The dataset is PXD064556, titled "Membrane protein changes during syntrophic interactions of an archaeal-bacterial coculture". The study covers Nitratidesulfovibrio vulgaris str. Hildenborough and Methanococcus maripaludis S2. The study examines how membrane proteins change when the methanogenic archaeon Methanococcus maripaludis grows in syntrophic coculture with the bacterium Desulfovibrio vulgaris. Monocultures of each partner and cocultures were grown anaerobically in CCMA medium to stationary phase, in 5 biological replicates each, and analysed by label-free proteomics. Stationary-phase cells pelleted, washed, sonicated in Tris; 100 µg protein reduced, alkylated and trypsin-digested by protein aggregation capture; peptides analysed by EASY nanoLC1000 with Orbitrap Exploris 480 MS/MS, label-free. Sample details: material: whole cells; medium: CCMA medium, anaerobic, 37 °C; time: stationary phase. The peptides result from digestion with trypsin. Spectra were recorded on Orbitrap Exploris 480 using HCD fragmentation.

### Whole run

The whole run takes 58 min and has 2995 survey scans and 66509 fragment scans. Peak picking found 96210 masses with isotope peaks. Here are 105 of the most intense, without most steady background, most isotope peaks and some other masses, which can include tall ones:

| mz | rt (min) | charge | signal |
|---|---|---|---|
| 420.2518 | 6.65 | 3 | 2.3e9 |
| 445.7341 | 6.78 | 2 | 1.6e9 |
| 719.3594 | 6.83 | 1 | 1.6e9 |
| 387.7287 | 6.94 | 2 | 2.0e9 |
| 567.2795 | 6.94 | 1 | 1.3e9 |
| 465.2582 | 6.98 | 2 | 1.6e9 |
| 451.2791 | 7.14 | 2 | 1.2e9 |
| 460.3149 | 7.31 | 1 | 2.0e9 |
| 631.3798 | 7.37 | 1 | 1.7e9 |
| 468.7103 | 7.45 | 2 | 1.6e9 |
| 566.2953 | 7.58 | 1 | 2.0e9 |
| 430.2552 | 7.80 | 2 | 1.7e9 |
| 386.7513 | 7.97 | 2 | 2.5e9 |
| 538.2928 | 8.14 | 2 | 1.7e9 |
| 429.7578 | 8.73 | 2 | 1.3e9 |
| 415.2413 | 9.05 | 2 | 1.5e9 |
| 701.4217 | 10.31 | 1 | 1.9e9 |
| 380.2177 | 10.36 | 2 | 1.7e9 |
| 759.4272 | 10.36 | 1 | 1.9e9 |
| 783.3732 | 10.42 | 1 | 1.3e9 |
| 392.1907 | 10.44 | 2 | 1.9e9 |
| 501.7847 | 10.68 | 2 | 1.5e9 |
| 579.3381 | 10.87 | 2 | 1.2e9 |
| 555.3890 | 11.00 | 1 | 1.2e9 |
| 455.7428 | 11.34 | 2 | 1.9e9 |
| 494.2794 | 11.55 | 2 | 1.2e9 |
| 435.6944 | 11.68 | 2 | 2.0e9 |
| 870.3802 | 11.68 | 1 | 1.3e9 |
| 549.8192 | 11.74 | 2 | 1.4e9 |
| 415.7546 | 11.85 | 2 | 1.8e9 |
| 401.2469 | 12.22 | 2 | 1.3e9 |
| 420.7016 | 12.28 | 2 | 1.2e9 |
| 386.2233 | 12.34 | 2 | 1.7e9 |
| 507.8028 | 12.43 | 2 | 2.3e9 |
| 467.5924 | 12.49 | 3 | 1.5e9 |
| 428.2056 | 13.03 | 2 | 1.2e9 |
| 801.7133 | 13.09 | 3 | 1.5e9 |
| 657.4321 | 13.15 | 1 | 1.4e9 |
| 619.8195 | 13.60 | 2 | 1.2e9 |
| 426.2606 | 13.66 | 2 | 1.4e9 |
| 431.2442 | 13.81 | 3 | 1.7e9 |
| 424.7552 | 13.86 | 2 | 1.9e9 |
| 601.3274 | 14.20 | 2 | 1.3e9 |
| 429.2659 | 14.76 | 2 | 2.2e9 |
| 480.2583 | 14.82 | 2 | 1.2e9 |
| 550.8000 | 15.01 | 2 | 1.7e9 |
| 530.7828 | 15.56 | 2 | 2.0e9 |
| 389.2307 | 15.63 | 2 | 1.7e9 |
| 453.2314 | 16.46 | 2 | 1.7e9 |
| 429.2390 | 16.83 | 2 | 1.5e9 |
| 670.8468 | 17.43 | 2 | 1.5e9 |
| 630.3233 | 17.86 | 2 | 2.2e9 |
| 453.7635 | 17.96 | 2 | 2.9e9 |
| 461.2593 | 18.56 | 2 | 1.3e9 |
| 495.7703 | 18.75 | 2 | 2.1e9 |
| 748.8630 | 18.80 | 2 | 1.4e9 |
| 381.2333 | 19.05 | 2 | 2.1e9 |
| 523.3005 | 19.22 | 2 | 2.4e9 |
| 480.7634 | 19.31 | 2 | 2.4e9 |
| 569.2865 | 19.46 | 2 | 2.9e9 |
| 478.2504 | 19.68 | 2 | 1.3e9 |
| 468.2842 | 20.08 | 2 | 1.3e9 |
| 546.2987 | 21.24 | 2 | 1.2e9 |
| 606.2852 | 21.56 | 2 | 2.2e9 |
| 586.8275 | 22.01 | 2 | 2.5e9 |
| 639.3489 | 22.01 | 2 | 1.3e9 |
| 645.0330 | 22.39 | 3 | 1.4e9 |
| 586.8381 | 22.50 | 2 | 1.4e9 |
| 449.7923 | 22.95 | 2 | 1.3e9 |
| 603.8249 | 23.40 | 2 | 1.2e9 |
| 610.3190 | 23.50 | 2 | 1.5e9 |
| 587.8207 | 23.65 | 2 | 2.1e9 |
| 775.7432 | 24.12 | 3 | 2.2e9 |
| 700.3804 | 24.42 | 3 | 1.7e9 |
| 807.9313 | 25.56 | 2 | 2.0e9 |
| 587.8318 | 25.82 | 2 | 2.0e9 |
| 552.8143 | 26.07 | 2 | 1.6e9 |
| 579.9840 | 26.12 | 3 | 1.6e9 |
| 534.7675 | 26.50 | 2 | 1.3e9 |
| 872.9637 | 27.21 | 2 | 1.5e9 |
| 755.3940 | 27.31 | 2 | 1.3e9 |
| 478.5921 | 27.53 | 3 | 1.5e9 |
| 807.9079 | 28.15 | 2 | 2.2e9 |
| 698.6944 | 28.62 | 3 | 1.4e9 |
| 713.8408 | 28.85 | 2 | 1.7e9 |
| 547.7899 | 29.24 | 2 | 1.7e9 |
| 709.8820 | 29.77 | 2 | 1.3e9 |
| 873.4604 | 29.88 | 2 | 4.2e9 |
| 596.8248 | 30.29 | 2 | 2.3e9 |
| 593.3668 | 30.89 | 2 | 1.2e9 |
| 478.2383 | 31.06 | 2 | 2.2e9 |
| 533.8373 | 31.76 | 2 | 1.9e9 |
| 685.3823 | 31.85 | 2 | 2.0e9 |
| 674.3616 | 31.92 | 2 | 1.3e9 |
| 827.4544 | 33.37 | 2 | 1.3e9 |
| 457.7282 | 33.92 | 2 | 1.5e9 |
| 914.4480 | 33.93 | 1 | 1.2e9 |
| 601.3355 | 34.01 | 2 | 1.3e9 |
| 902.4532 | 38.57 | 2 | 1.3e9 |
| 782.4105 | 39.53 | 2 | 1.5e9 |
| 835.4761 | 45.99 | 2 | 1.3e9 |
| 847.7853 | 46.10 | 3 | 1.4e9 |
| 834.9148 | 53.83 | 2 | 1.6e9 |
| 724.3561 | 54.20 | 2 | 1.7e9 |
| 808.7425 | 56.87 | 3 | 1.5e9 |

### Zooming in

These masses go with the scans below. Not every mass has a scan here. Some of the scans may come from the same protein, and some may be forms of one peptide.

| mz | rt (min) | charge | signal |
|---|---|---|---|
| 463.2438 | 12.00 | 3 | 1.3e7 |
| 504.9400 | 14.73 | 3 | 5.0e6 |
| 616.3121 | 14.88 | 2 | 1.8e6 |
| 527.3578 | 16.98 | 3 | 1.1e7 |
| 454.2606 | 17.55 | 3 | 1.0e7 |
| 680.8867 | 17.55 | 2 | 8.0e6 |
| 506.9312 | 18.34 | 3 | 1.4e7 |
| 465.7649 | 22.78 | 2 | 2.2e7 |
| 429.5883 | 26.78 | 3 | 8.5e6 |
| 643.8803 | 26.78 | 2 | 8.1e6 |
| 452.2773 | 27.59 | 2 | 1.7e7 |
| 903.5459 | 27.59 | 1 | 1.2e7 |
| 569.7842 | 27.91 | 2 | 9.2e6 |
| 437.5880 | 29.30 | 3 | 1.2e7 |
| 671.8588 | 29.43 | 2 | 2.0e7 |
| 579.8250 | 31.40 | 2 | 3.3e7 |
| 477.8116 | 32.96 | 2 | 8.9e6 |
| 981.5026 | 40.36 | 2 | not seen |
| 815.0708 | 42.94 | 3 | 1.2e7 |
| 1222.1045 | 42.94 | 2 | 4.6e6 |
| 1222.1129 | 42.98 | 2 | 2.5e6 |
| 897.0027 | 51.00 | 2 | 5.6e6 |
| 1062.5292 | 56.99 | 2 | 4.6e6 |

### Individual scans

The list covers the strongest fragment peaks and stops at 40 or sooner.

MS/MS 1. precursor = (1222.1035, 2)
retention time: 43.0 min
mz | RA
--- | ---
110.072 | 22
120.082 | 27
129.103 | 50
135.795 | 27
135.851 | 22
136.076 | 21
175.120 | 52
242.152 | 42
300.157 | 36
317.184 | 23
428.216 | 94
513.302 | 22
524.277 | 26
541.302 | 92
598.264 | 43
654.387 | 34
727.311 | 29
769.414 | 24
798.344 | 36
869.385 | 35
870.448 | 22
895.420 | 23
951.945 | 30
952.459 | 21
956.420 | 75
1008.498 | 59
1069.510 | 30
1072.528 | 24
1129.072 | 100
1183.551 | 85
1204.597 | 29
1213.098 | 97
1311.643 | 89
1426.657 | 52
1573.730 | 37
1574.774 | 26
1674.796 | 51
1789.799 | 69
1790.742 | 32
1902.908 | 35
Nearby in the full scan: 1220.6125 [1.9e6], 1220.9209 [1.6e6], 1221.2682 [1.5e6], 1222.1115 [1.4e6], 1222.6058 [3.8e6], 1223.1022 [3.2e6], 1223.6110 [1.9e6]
Explained peaks:
y1 +R 175.120
y4 +MYE 598.264
y5 +E 727.311
y6 +A 798.344
y7 +A 869.385
y8 +S 956.420
y9 +L 1069.510
y10 +N 1183.551
y11 +K 1311.643
y12 +D 1426.657
y13 +F 1573.730
y14 +T 1674.796
y15 +D 1789.799
y15++ 895.420
y16 +L 1902.908
y16++ 951.945
y17++ +L 1008.498
y18++ +Q 1072.528
y19++ +L 1129.072
b3 +ADL 300.157
b4 +Q 428.216
b5 +L 541.302
b6 +L 654.387
b7 +D 769.414
b8 +T 870.448
b5-NH3 524.277
a5 513.302
precursor-H2O++ 1213.098
internal LQ 242.152
Imm-F 120.082
Imm-Y 136.076
Leading candidate: ADLQLLDTFDKNLSAAEMYER
Confidence: 99%
From: LUD domain-containing protein (DVU_2138, Q72A59, Nitratidesulfovibrio vulgaris)

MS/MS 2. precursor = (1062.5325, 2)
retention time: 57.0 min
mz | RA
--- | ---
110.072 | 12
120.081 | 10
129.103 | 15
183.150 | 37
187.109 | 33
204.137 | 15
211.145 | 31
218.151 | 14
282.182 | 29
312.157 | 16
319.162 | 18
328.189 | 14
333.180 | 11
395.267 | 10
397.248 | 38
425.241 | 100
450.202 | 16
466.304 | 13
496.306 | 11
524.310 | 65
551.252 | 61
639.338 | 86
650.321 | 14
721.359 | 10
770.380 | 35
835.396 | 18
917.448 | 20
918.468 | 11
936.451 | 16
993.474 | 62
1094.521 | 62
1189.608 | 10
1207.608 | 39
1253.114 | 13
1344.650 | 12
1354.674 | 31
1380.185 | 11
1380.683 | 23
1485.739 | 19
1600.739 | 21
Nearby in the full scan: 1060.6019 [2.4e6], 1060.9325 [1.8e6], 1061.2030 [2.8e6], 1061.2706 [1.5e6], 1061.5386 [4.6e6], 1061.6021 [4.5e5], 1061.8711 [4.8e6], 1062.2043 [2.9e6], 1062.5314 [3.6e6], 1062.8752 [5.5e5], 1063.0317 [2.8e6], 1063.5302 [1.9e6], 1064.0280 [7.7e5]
Explained peaks:
y2 +GK 204.137
y3 +D 319.162
y4 +M 450.202
y5 +T 551.252
y6 +V 650.321
y7 +A 721.359
y8 +N 835.396
y9 +T 936.451
y10 +G 993.474
y11 +T 1094.521
y12 +L 1207.608
y13 +F 1354.674
y15 +DM 1600.739
b3 +(pyro)-QSL 312.157
b4 +L 425.241
b5 +V 524.310
b6 +D 639.338
b7 +M 770.380
b8 +F 917.448
y1-H2O 129.103
y2-NH3 187.109
a4 397.248
internal LVD 328.189
Imm-F 120.081
Leading candidate: (pyro)-QSLLVDMFLTGTNAVTMDGK
Confidence: 99%
From: LUD domain-containing protein (DVU_2138, Q72A59, Nitratidesulfovibrio vulgaris)

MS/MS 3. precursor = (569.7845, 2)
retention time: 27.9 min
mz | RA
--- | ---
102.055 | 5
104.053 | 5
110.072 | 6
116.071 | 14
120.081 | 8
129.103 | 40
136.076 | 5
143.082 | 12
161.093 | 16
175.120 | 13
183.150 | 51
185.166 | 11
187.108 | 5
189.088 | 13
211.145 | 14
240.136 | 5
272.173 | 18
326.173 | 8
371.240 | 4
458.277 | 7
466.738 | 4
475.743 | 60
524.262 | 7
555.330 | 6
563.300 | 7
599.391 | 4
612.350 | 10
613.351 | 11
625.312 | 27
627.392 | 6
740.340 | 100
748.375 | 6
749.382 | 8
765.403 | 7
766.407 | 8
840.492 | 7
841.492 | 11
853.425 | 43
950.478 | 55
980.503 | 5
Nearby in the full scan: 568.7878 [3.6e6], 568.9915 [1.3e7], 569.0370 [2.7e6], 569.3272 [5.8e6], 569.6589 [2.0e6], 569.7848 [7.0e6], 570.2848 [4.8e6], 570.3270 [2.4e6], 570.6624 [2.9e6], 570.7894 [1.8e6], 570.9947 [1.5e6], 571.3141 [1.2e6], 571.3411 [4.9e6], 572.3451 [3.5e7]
Explained peaks:
y1 +R 175.120
y3 +YW 524.262
y4 +T 625.312
y5 +D 740.340
y6 +I 853.425
y7 +P 950.478
y7++ 475.743
b2 +ST 189.088
y7-H2O++ 466.738
a2 161.093
internal PI-CO 183.150
internal PI 211.145
internal PID 326.173
Imm-Y 136.076
Leading candidate: STPIDTYWR
Confidence: 99%
From: LUD domain-containing protein (DVU_2138, Q72A59, Nitratidesulfovibrio vulgaris)

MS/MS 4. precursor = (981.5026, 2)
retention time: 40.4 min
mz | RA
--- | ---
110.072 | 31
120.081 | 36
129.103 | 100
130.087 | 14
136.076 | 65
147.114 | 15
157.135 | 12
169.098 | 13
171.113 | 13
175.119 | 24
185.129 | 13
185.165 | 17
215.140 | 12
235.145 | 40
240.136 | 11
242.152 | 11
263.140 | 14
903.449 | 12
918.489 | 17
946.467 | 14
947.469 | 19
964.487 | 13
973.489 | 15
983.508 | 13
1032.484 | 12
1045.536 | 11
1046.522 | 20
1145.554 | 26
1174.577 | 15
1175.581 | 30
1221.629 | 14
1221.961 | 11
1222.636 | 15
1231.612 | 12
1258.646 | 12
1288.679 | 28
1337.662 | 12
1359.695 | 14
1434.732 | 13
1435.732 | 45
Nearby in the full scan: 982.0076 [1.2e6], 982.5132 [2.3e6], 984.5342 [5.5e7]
Explained peaks:
y1 +R 175.119
y9 946.467
y10 +V 1045.536
y11 +E 1174.577
y13 +FL 1434.732
b3-H2O 240.136
Imm-F 120.081
Leading candidate: GSLNGVFLEVDDATGQALR
Confidence: 90%
From: Metallophosphoesterase (DVU_0952, Q72DH7, Nitratidesulfovibrio vulgaris)

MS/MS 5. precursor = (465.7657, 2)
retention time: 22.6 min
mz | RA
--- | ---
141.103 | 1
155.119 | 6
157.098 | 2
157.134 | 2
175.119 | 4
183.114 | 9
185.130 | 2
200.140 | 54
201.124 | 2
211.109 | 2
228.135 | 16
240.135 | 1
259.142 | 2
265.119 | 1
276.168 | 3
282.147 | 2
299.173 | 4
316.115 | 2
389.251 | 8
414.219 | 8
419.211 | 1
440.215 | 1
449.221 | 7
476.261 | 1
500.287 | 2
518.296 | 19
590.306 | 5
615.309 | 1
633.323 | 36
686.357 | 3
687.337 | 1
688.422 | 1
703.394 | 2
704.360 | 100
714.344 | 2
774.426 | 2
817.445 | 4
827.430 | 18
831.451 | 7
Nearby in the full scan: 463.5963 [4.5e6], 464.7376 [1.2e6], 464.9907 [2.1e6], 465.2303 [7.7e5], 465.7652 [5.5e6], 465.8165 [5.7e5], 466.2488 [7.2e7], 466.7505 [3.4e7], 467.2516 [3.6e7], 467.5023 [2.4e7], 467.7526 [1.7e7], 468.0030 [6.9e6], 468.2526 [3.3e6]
Explained peaks:
y1 +R 175.119
y4 +FGP 476.261
y5 +N 590.306
y6 +I 703.394
y7 +A 774.426
y8 +G 831.451
b2 +VG 157.098
b3 +A 228.135
y6-NH3 686.357
a3 200.140
Leading candidate: VGAINFGPR
Confidence: 99%
From: LUD domain-containing protein (DVU_2138, Q72A59, Nitratidesulfovibrio vulgaris)
Looks chimeric with: NLADELTR (2+, m/z 466.25): y2 276.168, b3 299.173, y3 389.251, y4 518.296, y5 633.323, y6 704.360, y7 817.445

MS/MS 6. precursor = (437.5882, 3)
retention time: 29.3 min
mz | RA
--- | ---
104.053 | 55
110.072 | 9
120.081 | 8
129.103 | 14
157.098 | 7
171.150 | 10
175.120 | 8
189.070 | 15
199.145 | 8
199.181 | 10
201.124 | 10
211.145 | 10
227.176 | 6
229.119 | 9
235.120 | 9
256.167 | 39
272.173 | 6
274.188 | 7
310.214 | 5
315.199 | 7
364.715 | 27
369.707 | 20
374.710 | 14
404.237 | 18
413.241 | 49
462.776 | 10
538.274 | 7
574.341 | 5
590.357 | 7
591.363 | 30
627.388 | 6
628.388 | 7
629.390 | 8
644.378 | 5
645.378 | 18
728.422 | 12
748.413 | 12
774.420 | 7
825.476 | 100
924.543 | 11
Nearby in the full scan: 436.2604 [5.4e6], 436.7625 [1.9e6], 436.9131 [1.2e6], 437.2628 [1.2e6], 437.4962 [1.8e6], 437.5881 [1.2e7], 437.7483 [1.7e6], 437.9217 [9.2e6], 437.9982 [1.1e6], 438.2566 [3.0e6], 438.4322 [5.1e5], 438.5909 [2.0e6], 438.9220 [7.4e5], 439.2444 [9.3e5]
Explained peaks:
y1 +R 175.120
y5 591.363
y6 +H 728.422
y6++ 364.715
y7 +P 825.476
y7++ 413.241
y8 +V 924.543
y8++ 462.776
y11++ +GVV 590.357
b2 +MG 189.070
y5-NH3 574.341
internal GV-CO 129.103
internal GV 157.098
internal VV-CO 171.150
internal VV 199.145
internal PH 235.120
internal GVV 256.167
Imm-M 104.053
Imm-H 110.072
Imm-F 120.081
Leading candidate: MGVVVPHGVLFR
Confidence: 99%
From: site-specific DNA-methyltransferase (adenine-specific) (hsdM, Q72BC7, Nitratidesulfovibrio vulgaris)

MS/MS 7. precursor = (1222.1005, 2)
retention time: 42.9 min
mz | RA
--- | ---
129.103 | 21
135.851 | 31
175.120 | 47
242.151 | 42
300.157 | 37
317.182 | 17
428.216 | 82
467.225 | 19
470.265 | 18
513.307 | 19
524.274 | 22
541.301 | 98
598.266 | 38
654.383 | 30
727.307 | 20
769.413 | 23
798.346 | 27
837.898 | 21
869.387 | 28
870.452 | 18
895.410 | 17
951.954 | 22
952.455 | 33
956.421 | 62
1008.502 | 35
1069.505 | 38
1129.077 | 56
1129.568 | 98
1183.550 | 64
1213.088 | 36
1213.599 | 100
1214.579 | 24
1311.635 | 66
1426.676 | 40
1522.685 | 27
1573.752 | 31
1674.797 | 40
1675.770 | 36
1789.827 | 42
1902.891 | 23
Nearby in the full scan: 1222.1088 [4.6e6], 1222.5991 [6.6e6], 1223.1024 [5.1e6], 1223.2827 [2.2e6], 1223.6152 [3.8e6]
The same precursor as scan 1 and at about the same time. Recurring here: scan 1's y13, y14, y15, y15++, y16, y16++, y17++ and y19++.
Explained peaks:
y1 +R 175.120
y3 +YE 467.225
y4 +M 598.266
y5 +E 727.307
y6 +A 798.346
y7 +A 869.387
y8 +S 956.421
y9 +L 1069.505
y10 +N 1183.550
y11 +K 1311.635
y12 +D 1426.676
y13 +F 1573.752
y14 +T 1674.797
y14++ 837.898
y15 +D 1789.827
y15++ 895.410
y16 +L 1902.891
y16++ 951.954
y17++ +L 1008.502
y19++ +LQ 1129.077
b3 +ADL 300.157
b4 +Q 428.216
b5 +L 541.301
b6 +L 654.383
b7 +D 769.413
b8 +T 870.452
b5-NH3 524.274
a5 513.307
precursor-H2O++ 1213.088
precursor-NH3++ 1213.599
internal LQ 242.151
internal DLQL 470.265
y16++ isotope 952.455
Leading candidate: ADLQLLDTFDKNLSAAEMYER
Confidence: 99%
From: LUD domain-containing protein (DVU_2138, Q72A59, Nitratidesulfovibrio vulgaris)

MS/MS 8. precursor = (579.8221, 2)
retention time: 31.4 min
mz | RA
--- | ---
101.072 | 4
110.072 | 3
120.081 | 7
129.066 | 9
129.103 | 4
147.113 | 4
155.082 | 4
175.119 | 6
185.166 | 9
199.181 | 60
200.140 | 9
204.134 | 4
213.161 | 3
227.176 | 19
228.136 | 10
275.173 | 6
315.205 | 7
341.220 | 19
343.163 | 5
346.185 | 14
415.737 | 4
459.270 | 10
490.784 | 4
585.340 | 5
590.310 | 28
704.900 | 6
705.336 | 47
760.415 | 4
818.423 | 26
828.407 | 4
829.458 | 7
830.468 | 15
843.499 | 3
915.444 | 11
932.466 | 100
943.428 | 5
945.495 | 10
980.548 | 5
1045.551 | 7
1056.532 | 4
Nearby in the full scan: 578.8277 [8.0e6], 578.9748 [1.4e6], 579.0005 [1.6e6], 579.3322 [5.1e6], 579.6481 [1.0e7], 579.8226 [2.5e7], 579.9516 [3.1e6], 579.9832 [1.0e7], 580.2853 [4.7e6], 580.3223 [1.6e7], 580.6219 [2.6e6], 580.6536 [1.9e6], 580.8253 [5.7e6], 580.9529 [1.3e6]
Explained peaks:
y1 +R 175.119
y3 +GN 346.185
y4 +I 459.270
y5 +M 590.310
y6 +D 705.336
y7 +L 818.423
y8 +N 932.466
y9 +I 1045.551
b2 +LI 227.176
b3 +N 341.220
y8-NH3 915.444
a2 199.181
internal IN-CO 200.140
internal IN 228.136
internal NLD 343.163
Leading candidate: LINLDMIGNR
Confidence: 99%
From: LUD domain-containing protein (DVU_2138, Q72A59, Nitratidesulfovibrio vulgaris)

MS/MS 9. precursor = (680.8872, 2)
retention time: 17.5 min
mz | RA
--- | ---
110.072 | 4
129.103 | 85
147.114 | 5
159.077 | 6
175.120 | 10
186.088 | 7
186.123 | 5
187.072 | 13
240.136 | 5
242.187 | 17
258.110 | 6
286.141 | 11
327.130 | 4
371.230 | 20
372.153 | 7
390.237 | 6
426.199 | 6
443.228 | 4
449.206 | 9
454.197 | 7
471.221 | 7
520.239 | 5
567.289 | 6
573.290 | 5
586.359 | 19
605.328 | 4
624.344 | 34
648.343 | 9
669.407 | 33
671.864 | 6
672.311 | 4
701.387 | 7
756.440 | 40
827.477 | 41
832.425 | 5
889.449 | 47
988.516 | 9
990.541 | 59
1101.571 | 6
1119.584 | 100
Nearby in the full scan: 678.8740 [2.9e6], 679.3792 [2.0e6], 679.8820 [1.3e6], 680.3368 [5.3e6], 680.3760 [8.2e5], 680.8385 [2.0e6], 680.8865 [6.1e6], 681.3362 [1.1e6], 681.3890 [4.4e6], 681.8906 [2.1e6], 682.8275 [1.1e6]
Explained peaks:
y1 +R 175.120
y6 669.407
y7 +S 756.440
y8 +A 827.477
y9 +Y 990.541
y10 +E 1119.584
y11++ +K 624.344
b2 +IK 242.187
b3 +E 371.230
b5 +YA 605.328
y10-H2O 1101.571
internal AS 159.077
internal NA 186.088
Leading candidate: IKEYASPVNAIR
Confidence: 99%
From: LUD domain-containing protein (DVU_2138, Q72A59, Nitratidesulfovibrio vulgaris)

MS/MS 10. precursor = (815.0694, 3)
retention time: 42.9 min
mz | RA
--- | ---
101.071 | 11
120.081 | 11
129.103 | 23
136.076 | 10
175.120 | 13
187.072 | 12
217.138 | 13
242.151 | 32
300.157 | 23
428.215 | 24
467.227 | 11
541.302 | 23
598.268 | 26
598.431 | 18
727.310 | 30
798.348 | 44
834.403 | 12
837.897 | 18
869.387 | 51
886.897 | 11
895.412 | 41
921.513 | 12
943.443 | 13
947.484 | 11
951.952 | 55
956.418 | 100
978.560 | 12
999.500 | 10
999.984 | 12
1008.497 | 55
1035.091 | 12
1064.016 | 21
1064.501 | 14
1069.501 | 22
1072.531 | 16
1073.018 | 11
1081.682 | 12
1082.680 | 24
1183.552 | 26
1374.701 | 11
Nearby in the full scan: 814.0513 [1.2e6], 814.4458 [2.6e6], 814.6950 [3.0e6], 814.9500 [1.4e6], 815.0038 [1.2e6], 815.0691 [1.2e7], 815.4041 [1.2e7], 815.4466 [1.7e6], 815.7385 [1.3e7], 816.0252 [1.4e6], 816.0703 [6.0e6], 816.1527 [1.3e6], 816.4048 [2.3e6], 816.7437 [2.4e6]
The same neutral mass as scan 7, in a different charge state and at about the same time. The peaks in common include scan 7's y7, y8, y9, y10, y14++, y15++, y16++ and y17++.
Explained peaks:
y1 +R 175.120
y3 +YE 467.227
y4 +M 598.268
y5 +E 727.310
y6 +A 798.348
y7 +A 869.387
y8 +S 956.418
y9 +L 1069.501
y10 +N 1183.552
y14++ 837.897
y15++ +D 895.412
y16++ +L 951.952
y17++ +L 1008.497
y18++ +Q 1072.531
b2 +AD 187.072
b3 +L 300.157
b4 +Q 428.215
b5 +L 541.302
b12 1374.701
y15-NH3++ 886.897
y16-NH3++ 943.443
y17-NH3++ 999.984
y18-NH3++ 1064.016
internal LQ 242.151
Imm-Q 101.071
Imm-F 120.081
Imm-Y 136.076
Leading candidate: ADLQLLDTFDKNLSAAEMYER
Confidence: 99%
From: LUD domain-containing protein (DVU_2138, Q72A59, Nitratidesulfovibrio vulgaris)

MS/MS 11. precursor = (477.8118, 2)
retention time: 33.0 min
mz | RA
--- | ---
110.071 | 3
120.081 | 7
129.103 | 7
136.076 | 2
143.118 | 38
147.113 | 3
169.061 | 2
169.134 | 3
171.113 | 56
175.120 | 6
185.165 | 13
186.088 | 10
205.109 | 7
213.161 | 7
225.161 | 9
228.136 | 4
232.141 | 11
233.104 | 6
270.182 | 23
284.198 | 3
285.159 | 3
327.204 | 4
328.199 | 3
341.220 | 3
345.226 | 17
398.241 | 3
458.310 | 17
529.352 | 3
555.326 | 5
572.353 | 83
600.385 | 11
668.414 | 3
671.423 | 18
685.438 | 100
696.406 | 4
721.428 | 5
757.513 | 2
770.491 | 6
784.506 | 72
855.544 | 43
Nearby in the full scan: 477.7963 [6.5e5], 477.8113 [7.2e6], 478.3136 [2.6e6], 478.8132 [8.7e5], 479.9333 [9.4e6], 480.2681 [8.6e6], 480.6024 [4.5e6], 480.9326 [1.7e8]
Explained peaks:
y1 +R 175.120
y2 +G 232.141
y3 +L 345.226
y4 +L 458.310
y5 +N 572.353
y6 +L 685.438
y7 +V 784.506
y8 +A 855.544
b2 +VA 171.113
b3 +V 270.182
y3-NH3 328.199
y5-NH3 555.326
y6-NH3 668.414
a2 143.118
internal VL-CO 185.165
internal VL 213.161
internal LN 228.136
internal AVL 284.198
internal VLN 327.204
internal LNL 341.220
internal AVLN 398.241
Leading candidate: VAVLNLLGR
Confidence: 99%
From: Metallophosphoesterase (DVU_0952, Q72DH7, Nitratidesulfovibrio vulgaris)

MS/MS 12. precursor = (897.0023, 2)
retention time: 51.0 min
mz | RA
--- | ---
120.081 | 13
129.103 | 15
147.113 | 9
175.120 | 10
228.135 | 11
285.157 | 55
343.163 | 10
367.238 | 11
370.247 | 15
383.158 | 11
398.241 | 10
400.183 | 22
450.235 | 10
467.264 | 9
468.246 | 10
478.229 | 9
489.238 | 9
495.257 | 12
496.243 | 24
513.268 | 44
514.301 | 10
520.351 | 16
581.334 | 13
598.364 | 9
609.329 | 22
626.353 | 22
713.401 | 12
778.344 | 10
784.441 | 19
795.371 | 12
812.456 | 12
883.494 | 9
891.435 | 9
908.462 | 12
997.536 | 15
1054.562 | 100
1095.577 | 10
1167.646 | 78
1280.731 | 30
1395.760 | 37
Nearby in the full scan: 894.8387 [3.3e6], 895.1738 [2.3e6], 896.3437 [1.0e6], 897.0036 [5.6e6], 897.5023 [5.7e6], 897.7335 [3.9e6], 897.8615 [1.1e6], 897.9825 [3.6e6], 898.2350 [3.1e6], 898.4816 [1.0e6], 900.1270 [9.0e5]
Explained peaks:
y1 +K 147.113
y4 +FLI 520.351
y6 +YE 812.456
y7 +A 883.494
y8 +N 997.536
y9 +G 1054.562
y10 +I 1167.646
y11 +I 1280.731
y12 +D 1395.760
b3 +IGN 285.157
b4 +L 398.241
b5 +D 513.268
b6 +I 626.353
y1-H2O 129.103
b5-H2O 495.257
b5-NH3 496.243
b6-NH3 609.329
a4 370.247
internal NL 228.135
internal NLD 343.163
internal GNLD 400.183
Imm-F 120.081
Leading candidate: IGNLDIIGNAYEFLIK
Confidence: 99%
From: site-specific DNA-methyltransferase (adenine-specific) (hsdM, Q72BC7, Nitratidesulfovibrio vulgaris)

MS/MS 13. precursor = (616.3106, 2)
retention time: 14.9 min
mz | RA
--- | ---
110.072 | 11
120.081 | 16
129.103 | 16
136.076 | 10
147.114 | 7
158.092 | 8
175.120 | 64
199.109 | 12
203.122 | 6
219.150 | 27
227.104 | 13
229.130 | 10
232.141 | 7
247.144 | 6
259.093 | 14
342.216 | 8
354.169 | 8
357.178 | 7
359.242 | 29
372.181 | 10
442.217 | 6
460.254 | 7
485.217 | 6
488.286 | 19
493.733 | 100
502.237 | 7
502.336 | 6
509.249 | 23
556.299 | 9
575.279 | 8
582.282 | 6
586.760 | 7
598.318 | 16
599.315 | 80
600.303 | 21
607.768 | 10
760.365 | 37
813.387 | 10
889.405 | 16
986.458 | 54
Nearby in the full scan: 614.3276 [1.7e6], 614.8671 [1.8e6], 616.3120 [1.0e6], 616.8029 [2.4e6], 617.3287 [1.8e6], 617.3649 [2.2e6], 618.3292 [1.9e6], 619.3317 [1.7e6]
Explained peaks:
y1 +R 175.120
y2 +G 232.141
y7 813.387
b5 556.299
y1-NH3 158.092
a2 129.103
Imm-H 110.072
Imm-Y 136.076
Leading candidate: GVYVHELSDGR
Confidence: 40%
From: Metallophosphoesterase (DVU_0952, Q72DH7, Nitratidesulfovibrio vulgaris), if the peptide is right

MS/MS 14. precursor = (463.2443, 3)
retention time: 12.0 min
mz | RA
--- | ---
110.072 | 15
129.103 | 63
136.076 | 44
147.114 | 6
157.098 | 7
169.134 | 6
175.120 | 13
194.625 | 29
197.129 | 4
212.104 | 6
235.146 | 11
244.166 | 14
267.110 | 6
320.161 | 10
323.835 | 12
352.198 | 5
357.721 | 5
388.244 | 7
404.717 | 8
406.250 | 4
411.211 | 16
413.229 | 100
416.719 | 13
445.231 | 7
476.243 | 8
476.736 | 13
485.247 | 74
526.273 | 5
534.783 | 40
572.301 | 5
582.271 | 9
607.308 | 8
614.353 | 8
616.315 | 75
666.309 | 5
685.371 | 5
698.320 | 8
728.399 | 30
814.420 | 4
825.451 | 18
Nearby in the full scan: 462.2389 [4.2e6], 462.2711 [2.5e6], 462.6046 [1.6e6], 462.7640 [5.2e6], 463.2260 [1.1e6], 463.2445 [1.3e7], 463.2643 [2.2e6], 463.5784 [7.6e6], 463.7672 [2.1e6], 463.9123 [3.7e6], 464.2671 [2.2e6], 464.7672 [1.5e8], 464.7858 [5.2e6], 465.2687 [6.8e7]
Explained peaks:
y1 +R 175.120
y3 +GR 388.244
y3++ 194.625
y6++ +LSD 352.198
y7++ +E 416.719
y8++ +H 485.247
y9++ +V 534.783
y10++ +Y 616.315
y10+++ 411.211
b2 +GV 157.098
b3 +Y 320.161
b11++ 607.308
y6-H2O 685.371
y7-H2O 814.420
y8-H2O++ 476.243
y8-NH3++ 476.736
y9-NH3++ 526.273
a2 129.103
internal HE 267.110
Imm-H 110.072
Imm-Y 136.076
Leading candidate: GVYVHELSDGRR
Confidence: 99%
From: Metallophosphoesterase (DVU_0952, Q72DH7, Nitratidesulfovibrio vulgaris)

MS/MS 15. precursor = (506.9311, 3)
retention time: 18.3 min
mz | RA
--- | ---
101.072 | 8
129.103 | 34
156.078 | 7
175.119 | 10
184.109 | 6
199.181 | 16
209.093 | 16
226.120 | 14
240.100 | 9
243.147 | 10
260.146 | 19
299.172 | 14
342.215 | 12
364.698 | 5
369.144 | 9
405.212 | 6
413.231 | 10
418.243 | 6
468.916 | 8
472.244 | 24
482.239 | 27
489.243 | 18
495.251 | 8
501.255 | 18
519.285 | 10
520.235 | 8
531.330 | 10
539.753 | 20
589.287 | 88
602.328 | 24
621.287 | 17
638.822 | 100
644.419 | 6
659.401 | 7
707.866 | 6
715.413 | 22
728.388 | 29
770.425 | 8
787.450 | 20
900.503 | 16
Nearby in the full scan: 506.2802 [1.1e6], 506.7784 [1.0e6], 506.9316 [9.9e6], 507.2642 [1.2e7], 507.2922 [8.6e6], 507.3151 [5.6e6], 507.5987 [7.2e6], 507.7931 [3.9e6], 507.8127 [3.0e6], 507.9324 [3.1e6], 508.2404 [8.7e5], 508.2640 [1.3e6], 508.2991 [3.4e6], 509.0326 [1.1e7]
Explained peaks:
y1 +R 175.119
y4 +GMR 519.285
y4++ 260.146
y8++ 482.239
y9++ +D 539.753
y10++ +V 589.287
y11++ +V 638.822
y12+++ +K 468.916
b2 +NK 243.147
b3 +V 342.215
b2-NH3 226.120
precursor-NH3+++ 501.255
Leading candidate: NKVVDTVEDGMRR
Confidence: 99%
From: LUD domain-containing protein (DVU_2138, Q72A59, Nitratidesulfovibrio vulgaris)
Looks chimeric with: LGQLIDQAR (2+, m/z 507.29): b3 299.172, y4 489.243, y5 602.328, y6 715.413

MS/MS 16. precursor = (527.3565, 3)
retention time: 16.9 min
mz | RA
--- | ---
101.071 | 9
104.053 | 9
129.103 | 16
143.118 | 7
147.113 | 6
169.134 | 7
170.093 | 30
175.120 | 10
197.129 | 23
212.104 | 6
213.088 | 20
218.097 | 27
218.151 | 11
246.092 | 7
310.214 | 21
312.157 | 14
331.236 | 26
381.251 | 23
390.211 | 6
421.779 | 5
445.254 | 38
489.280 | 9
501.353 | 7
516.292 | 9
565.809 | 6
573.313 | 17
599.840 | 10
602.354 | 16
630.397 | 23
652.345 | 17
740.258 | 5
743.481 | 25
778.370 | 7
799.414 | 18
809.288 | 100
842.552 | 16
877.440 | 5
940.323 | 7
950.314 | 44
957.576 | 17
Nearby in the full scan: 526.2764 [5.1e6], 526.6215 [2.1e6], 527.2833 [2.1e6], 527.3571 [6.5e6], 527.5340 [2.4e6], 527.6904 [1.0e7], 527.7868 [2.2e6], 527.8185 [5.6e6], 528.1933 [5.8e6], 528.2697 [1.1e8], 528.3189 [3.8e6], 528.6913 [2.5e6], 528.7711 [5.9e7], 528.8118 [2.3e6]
Explained peaks: -
Leading candidate: no peptide assigned

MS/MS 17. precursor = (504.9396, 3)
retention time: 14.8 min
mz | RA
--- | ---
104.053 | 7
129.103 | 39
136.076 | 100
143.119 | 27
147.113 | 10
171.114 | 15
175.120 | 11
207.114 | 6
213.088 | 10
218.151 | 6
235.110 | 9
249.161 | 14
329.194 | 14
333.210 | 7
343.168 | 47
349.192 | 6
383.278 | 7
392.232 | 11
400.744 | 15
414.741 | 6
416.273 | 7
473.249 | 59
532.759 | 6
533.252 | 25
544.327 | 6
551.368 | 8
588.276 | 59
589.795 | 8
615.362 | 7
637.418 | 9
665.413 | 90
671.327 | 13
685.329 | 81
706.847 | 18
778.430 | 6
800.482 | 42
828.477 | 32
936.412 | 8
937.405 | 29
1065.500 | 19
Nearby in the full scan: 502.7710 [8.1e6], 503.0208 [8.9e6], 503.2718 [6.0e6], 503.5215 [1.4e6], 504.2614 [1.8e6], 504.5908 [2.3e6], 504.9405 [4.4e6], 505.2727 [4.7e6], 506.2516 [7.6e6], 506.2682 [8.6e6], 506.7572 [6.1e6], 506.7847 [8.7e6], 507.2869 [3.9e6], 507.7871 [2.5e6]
Explained peaks:
y1 +R 175.120
y3 +PG 329.194
y5 +GS 473.249
y6 +D 588.276
y7 +P 685.329
y7++ 343.168
b3 +LLR 383.278
b5 +PA 551.368
b6 +N 665.413
b6++ 333.210
b7 +Y 828.477
b7++ 414.741
a6 637.418
a7 800.482
internal PD 213.088
Imm-Y 136.076
Leading candidate: LLRPANYPDGSPGR
Confidence: 99%
From: Metallophosphoesterase (DVU_0952, Q72DH7, Nitratidesulfovibrio vulgaris)

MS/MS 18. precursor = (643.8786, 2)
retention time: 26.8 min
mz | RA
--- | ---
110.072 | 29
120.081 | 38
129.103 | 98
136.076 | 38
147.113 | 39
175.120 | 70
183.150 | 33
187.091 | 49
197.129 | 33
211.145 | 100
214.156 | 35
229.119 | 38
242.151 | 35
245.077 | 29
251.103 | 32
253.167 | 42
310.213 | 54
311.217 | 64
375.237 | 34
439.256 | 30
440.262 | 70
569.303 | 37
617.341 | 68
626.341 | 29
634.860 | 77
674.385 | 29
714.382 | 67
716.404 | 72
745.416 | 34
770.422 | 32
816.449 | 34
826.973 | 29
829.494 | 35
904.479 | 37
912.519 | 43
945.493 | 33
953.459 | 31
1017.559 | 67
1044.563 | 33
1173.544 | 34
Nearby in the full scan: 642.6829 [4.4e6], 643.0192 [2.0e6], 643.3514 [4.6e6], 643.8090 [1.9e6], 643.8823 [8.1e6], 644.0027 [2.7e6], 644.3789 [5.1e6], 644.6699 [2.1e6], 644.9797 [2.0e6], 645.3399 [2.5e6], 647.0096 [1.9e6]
Explained peaks:
y1 +R 175.120
y3 +SL 375.237
y6 +VAE 674.385
y8 +TE 904.479
y9 +L 1017.559
b8 912.519
b2-NH3 253.167
Leading candidate: LRLTEVAESLR
Confidence: 99%
From: LUD domain-containing protein (DVU_2138, Q72A59, Nitratidesulfovibrio vulgaris)

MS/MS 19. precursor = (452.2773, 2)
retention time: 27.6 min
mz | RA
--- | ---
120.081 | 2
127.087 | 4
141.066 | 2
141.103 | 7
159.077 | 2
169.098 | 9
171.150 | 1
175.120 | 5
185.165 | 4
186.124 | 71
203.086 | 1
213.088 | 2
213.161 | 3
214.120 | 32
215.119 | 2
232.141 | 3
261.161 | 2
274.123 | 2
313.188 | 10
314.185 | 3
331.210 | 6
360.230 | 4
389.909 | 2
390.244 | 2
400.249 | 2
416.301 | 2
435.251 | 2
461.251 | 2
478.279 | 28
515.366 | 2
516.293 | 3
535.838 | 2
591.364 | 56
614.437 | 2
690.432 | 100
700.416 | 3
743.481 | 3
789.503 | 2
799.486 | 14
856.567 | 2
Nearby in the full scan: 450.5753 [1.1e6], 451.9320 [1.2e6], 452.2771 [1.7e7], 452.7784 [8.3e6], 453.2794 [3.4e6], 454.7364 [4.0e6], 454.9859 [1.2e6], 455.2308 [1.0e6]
Explained peaks:
y1 +R 175.120
y2 +G 232.141
y3 +V 331.210
y4 +F 478.279
y5 +L 591.364
y6 +V 690.432
y7 +V 789.503
b2 +NV 214.120
b3 +V 313.188
y3-NH3 314.185
y4-NH3 461.251
a2 186.124
internal VL-CO 185.165
internal VL 213.161
internal LF 261.161
internal VLF 360.230
Imm-F 120.081
Leading candidate: NVVLFVGR
Confidence: 99%
From: LUD domain-containing protein (DVU_2138, Q72A59, Nitratidesulfovibrio vulgaris)

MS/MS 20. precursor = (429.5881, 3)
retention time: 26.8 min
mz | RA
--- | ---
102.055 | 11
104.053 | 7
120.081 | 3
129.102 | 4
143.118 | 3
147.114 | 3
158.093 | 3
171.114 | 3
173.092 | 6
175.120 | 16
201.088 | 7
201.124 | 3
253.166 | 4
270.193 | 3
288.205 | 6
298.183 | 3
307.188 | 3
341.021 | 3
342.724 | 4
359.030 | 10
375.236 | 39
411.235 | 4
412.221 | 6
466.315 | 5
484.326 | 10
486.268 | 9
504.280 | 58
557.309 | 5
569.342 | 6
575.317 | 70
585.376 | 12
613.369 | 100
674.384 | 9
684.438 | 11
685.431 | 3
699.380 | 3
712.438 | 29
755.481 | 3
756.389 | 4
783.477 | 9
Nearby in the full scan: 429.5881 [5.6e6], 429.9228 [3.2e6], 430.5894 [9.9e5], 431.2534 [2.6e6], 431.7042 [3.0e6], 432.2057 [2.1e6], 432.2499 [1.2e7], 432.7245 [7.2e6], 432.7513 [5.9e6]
The same neutral mass as scan 18, in a different charge state and at about the same time. The peaks in common include that scan's y1, y3 and y6.
Explained peaks:
y1 +R 175.120
y2 +L 288.205
y3 +S 375.236
y4 +E 504.280
y5 +A 575.317
y6 +V 674.384
b2 +LR 270.193
b4 +LT 484.326
b5 +E 613.369
b5++ 307.188
b6 +V 712.438
b7 +A 783.477
y1-NH3 158.093
y4-H2O 486.268
y5-H2O 557.309
b2-NH3 253.166
b4-H2O 466.315
b5-H2O++ 298.183
a5 585.376
a6 684.438
a7 755.481
internal VA-CO 143.118
internal VA 171.114
internal AE-CO 173.092
internal AE 201.088
internal SL 201.124
Imm-E 102.055
Leading candidate: LRLTEVAESLR
Confidence: 99%
From: LUD domain-containing protein (DVU_2138, Q72A59, Nitratidesulfovibrio vulgaris)

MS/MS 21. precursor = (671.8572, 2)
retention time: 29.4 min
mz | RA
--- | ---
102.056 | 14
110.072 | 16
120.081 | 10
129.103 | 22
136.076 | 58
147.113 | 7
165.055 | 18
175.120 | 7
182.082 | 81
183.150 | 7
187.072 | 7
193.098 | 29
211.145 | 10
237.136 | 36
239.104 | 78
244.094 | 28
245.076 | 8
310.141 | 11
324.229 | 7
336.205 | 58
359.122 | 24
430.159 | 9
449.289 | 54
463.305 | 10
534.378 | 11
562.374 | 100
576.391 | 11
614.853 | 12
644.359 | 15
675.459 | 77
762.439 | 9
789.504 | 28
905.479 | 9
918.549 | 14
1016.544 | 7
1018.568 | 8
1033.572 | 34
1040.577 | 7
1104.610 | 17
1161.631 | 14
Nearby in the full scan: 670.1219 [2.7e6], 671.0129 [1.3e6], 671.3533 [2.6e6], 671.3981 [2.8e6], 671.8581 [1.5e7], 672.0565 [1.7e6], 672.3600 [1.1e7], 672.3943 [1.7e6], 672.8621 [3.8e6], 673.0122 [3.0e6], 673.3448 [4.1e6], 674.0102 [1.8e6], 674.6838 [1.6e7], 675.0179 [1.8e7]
Explained peaks:
y1 +Y 182.082
y2 +G 239.104
y3 +A 310.141
b2 +VH 237.136
b3 +V 336.205
b4 +I 449.289
b5 +L 562.374
b6 +I 675.459
b7 +N 789.504
b8 +E 918.549
b9 +D 1033.572
b10 +A 1104.610
b11 +G 1161.631
b9-NH3 1016.544
a5 534.378
internal DA 187.072
internal NE 244.094
internal ED 245.076
internal NED 359.122
internal NEDA 430.159
internal HVIL 463.305
Imm-E 102.056
Imm-H 110.072
Imm-Y 136.076
Leading candidate: VHVILINEDAGY
Confidence: 99%
From: LUD domain-containing protein (DVU_2138, Q72A59, Nitratidesulfovibrio vulgaris)

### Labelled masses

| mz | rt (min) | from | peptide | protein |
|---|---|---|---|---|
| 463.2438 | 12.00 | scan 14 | GVYVHELSDGRR | Metallophosphoesterase (Q72DH7) |
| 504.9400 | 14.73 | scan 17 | LLRPANYPDGSPGR | Metallophosphoesterase (Q72DH7) |
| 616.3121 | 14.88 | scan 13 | GVYVHELSDGR (only a guess) | Metallophosphoesterase (Q72DH7), if the peptide is right |
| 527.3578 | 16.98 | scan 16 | unassigned | - |
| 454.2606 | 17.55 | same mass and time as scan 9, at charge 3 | IKEYASPVNAIR | LUD domain-containing protein (Q72A59) |
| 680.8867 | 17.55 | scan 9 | IKEYASPVNAIR | LUD domain-containing protein (Q72A59) |
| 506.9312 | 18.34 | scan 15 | NKVVDTVEDGMRR | LUD domain-containing protein (Q72A59) |
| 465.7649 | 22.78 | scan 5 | VGAINFGPR | LUD domain-containing protein (Q72A59) |
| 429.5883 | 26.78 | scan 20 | LRLTEVAESLR | LUD domain-containing protein (Q72A59) |
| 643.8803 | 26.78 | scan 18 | LRLTEVAESLR | LUD domain-containing protein (Q72A59) |
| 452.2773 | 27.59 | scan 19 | NVVLFVGR | LUD domain-containing protein (Q72A59) |
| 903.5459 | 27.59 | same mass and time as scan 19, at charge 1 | NVVLFVGR | LUD domain-containing protein (Q72A59) |
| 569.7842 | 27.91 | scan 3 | STPIDTYWR | LUD domain-containing protein (Q72A59) |
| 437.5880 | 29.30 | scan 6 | MGVVVPHGVLFR | hsdM |
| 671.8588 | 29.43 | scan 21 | VHVILINEDAGY | LUD domain-containing protein (Q72A59) |
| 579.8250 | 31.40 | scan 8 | LINLDMIGNR | LUD domain-containing protein (Q72A59) |
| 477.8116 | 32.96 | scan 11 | VAVLNLLGR | Metallophosphoesterase (Q72DH7) |
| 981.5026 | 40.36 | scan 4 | GSLNGVFLEVDDATGQALR | Metallophosphoesterase (Q72DH7) |
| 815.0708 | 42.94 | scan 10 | ADLQLLDTFDKNLSAAEMYER | LUD domain-containing protein (Q72A59) |
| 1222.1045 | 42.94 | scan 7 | ADLQLLDTFDKNLSAAEMYER | LUD domain-containing protein (Q72A59) |
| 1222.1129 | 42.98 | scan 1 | ADLQLLDTFDKNLSAAEMYER | LUD domain-containing protein (Q72A59) |
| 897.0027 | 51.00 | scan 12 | IGNLDIIGNAYEFLIK | hsdM |
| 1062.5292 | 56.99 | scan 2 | (pyro)-QSLLVDMFLTGTNAVTMDGK | LUD domain-containing protein (Q72A59) |

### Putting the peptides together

- Scans 1, 2, 3, 5, 7, 8, 9, 10, 15, 18, 19, 20 and 21: 10 peptides of LUD domain-containing protein (DVU_2138, Q72A59, Nitratidesulfovibrio vulgaris). These scans cover residues 2-21, 74-94, 97-168 and 206-217 of its 217 residues.
- Scans 4, 11, 14 and 17: 4 peptides of Metallophosphoesterase (DVU_0952, Q72DH7, Nitratidesulfovibrio vulgaris). These scans cover residues 85-119 and 233-251 of its 290 residues. Scan 13 may belong here too.
- Scans 6 and 12: 2 peptides of site-specific DNA-methyltransferase (adenine-specific) (hsdM, Q72BC7, Nitratidesulfovibrio vulgaris). These scans cover residues 156-171 and 339-350 of its 506 residues.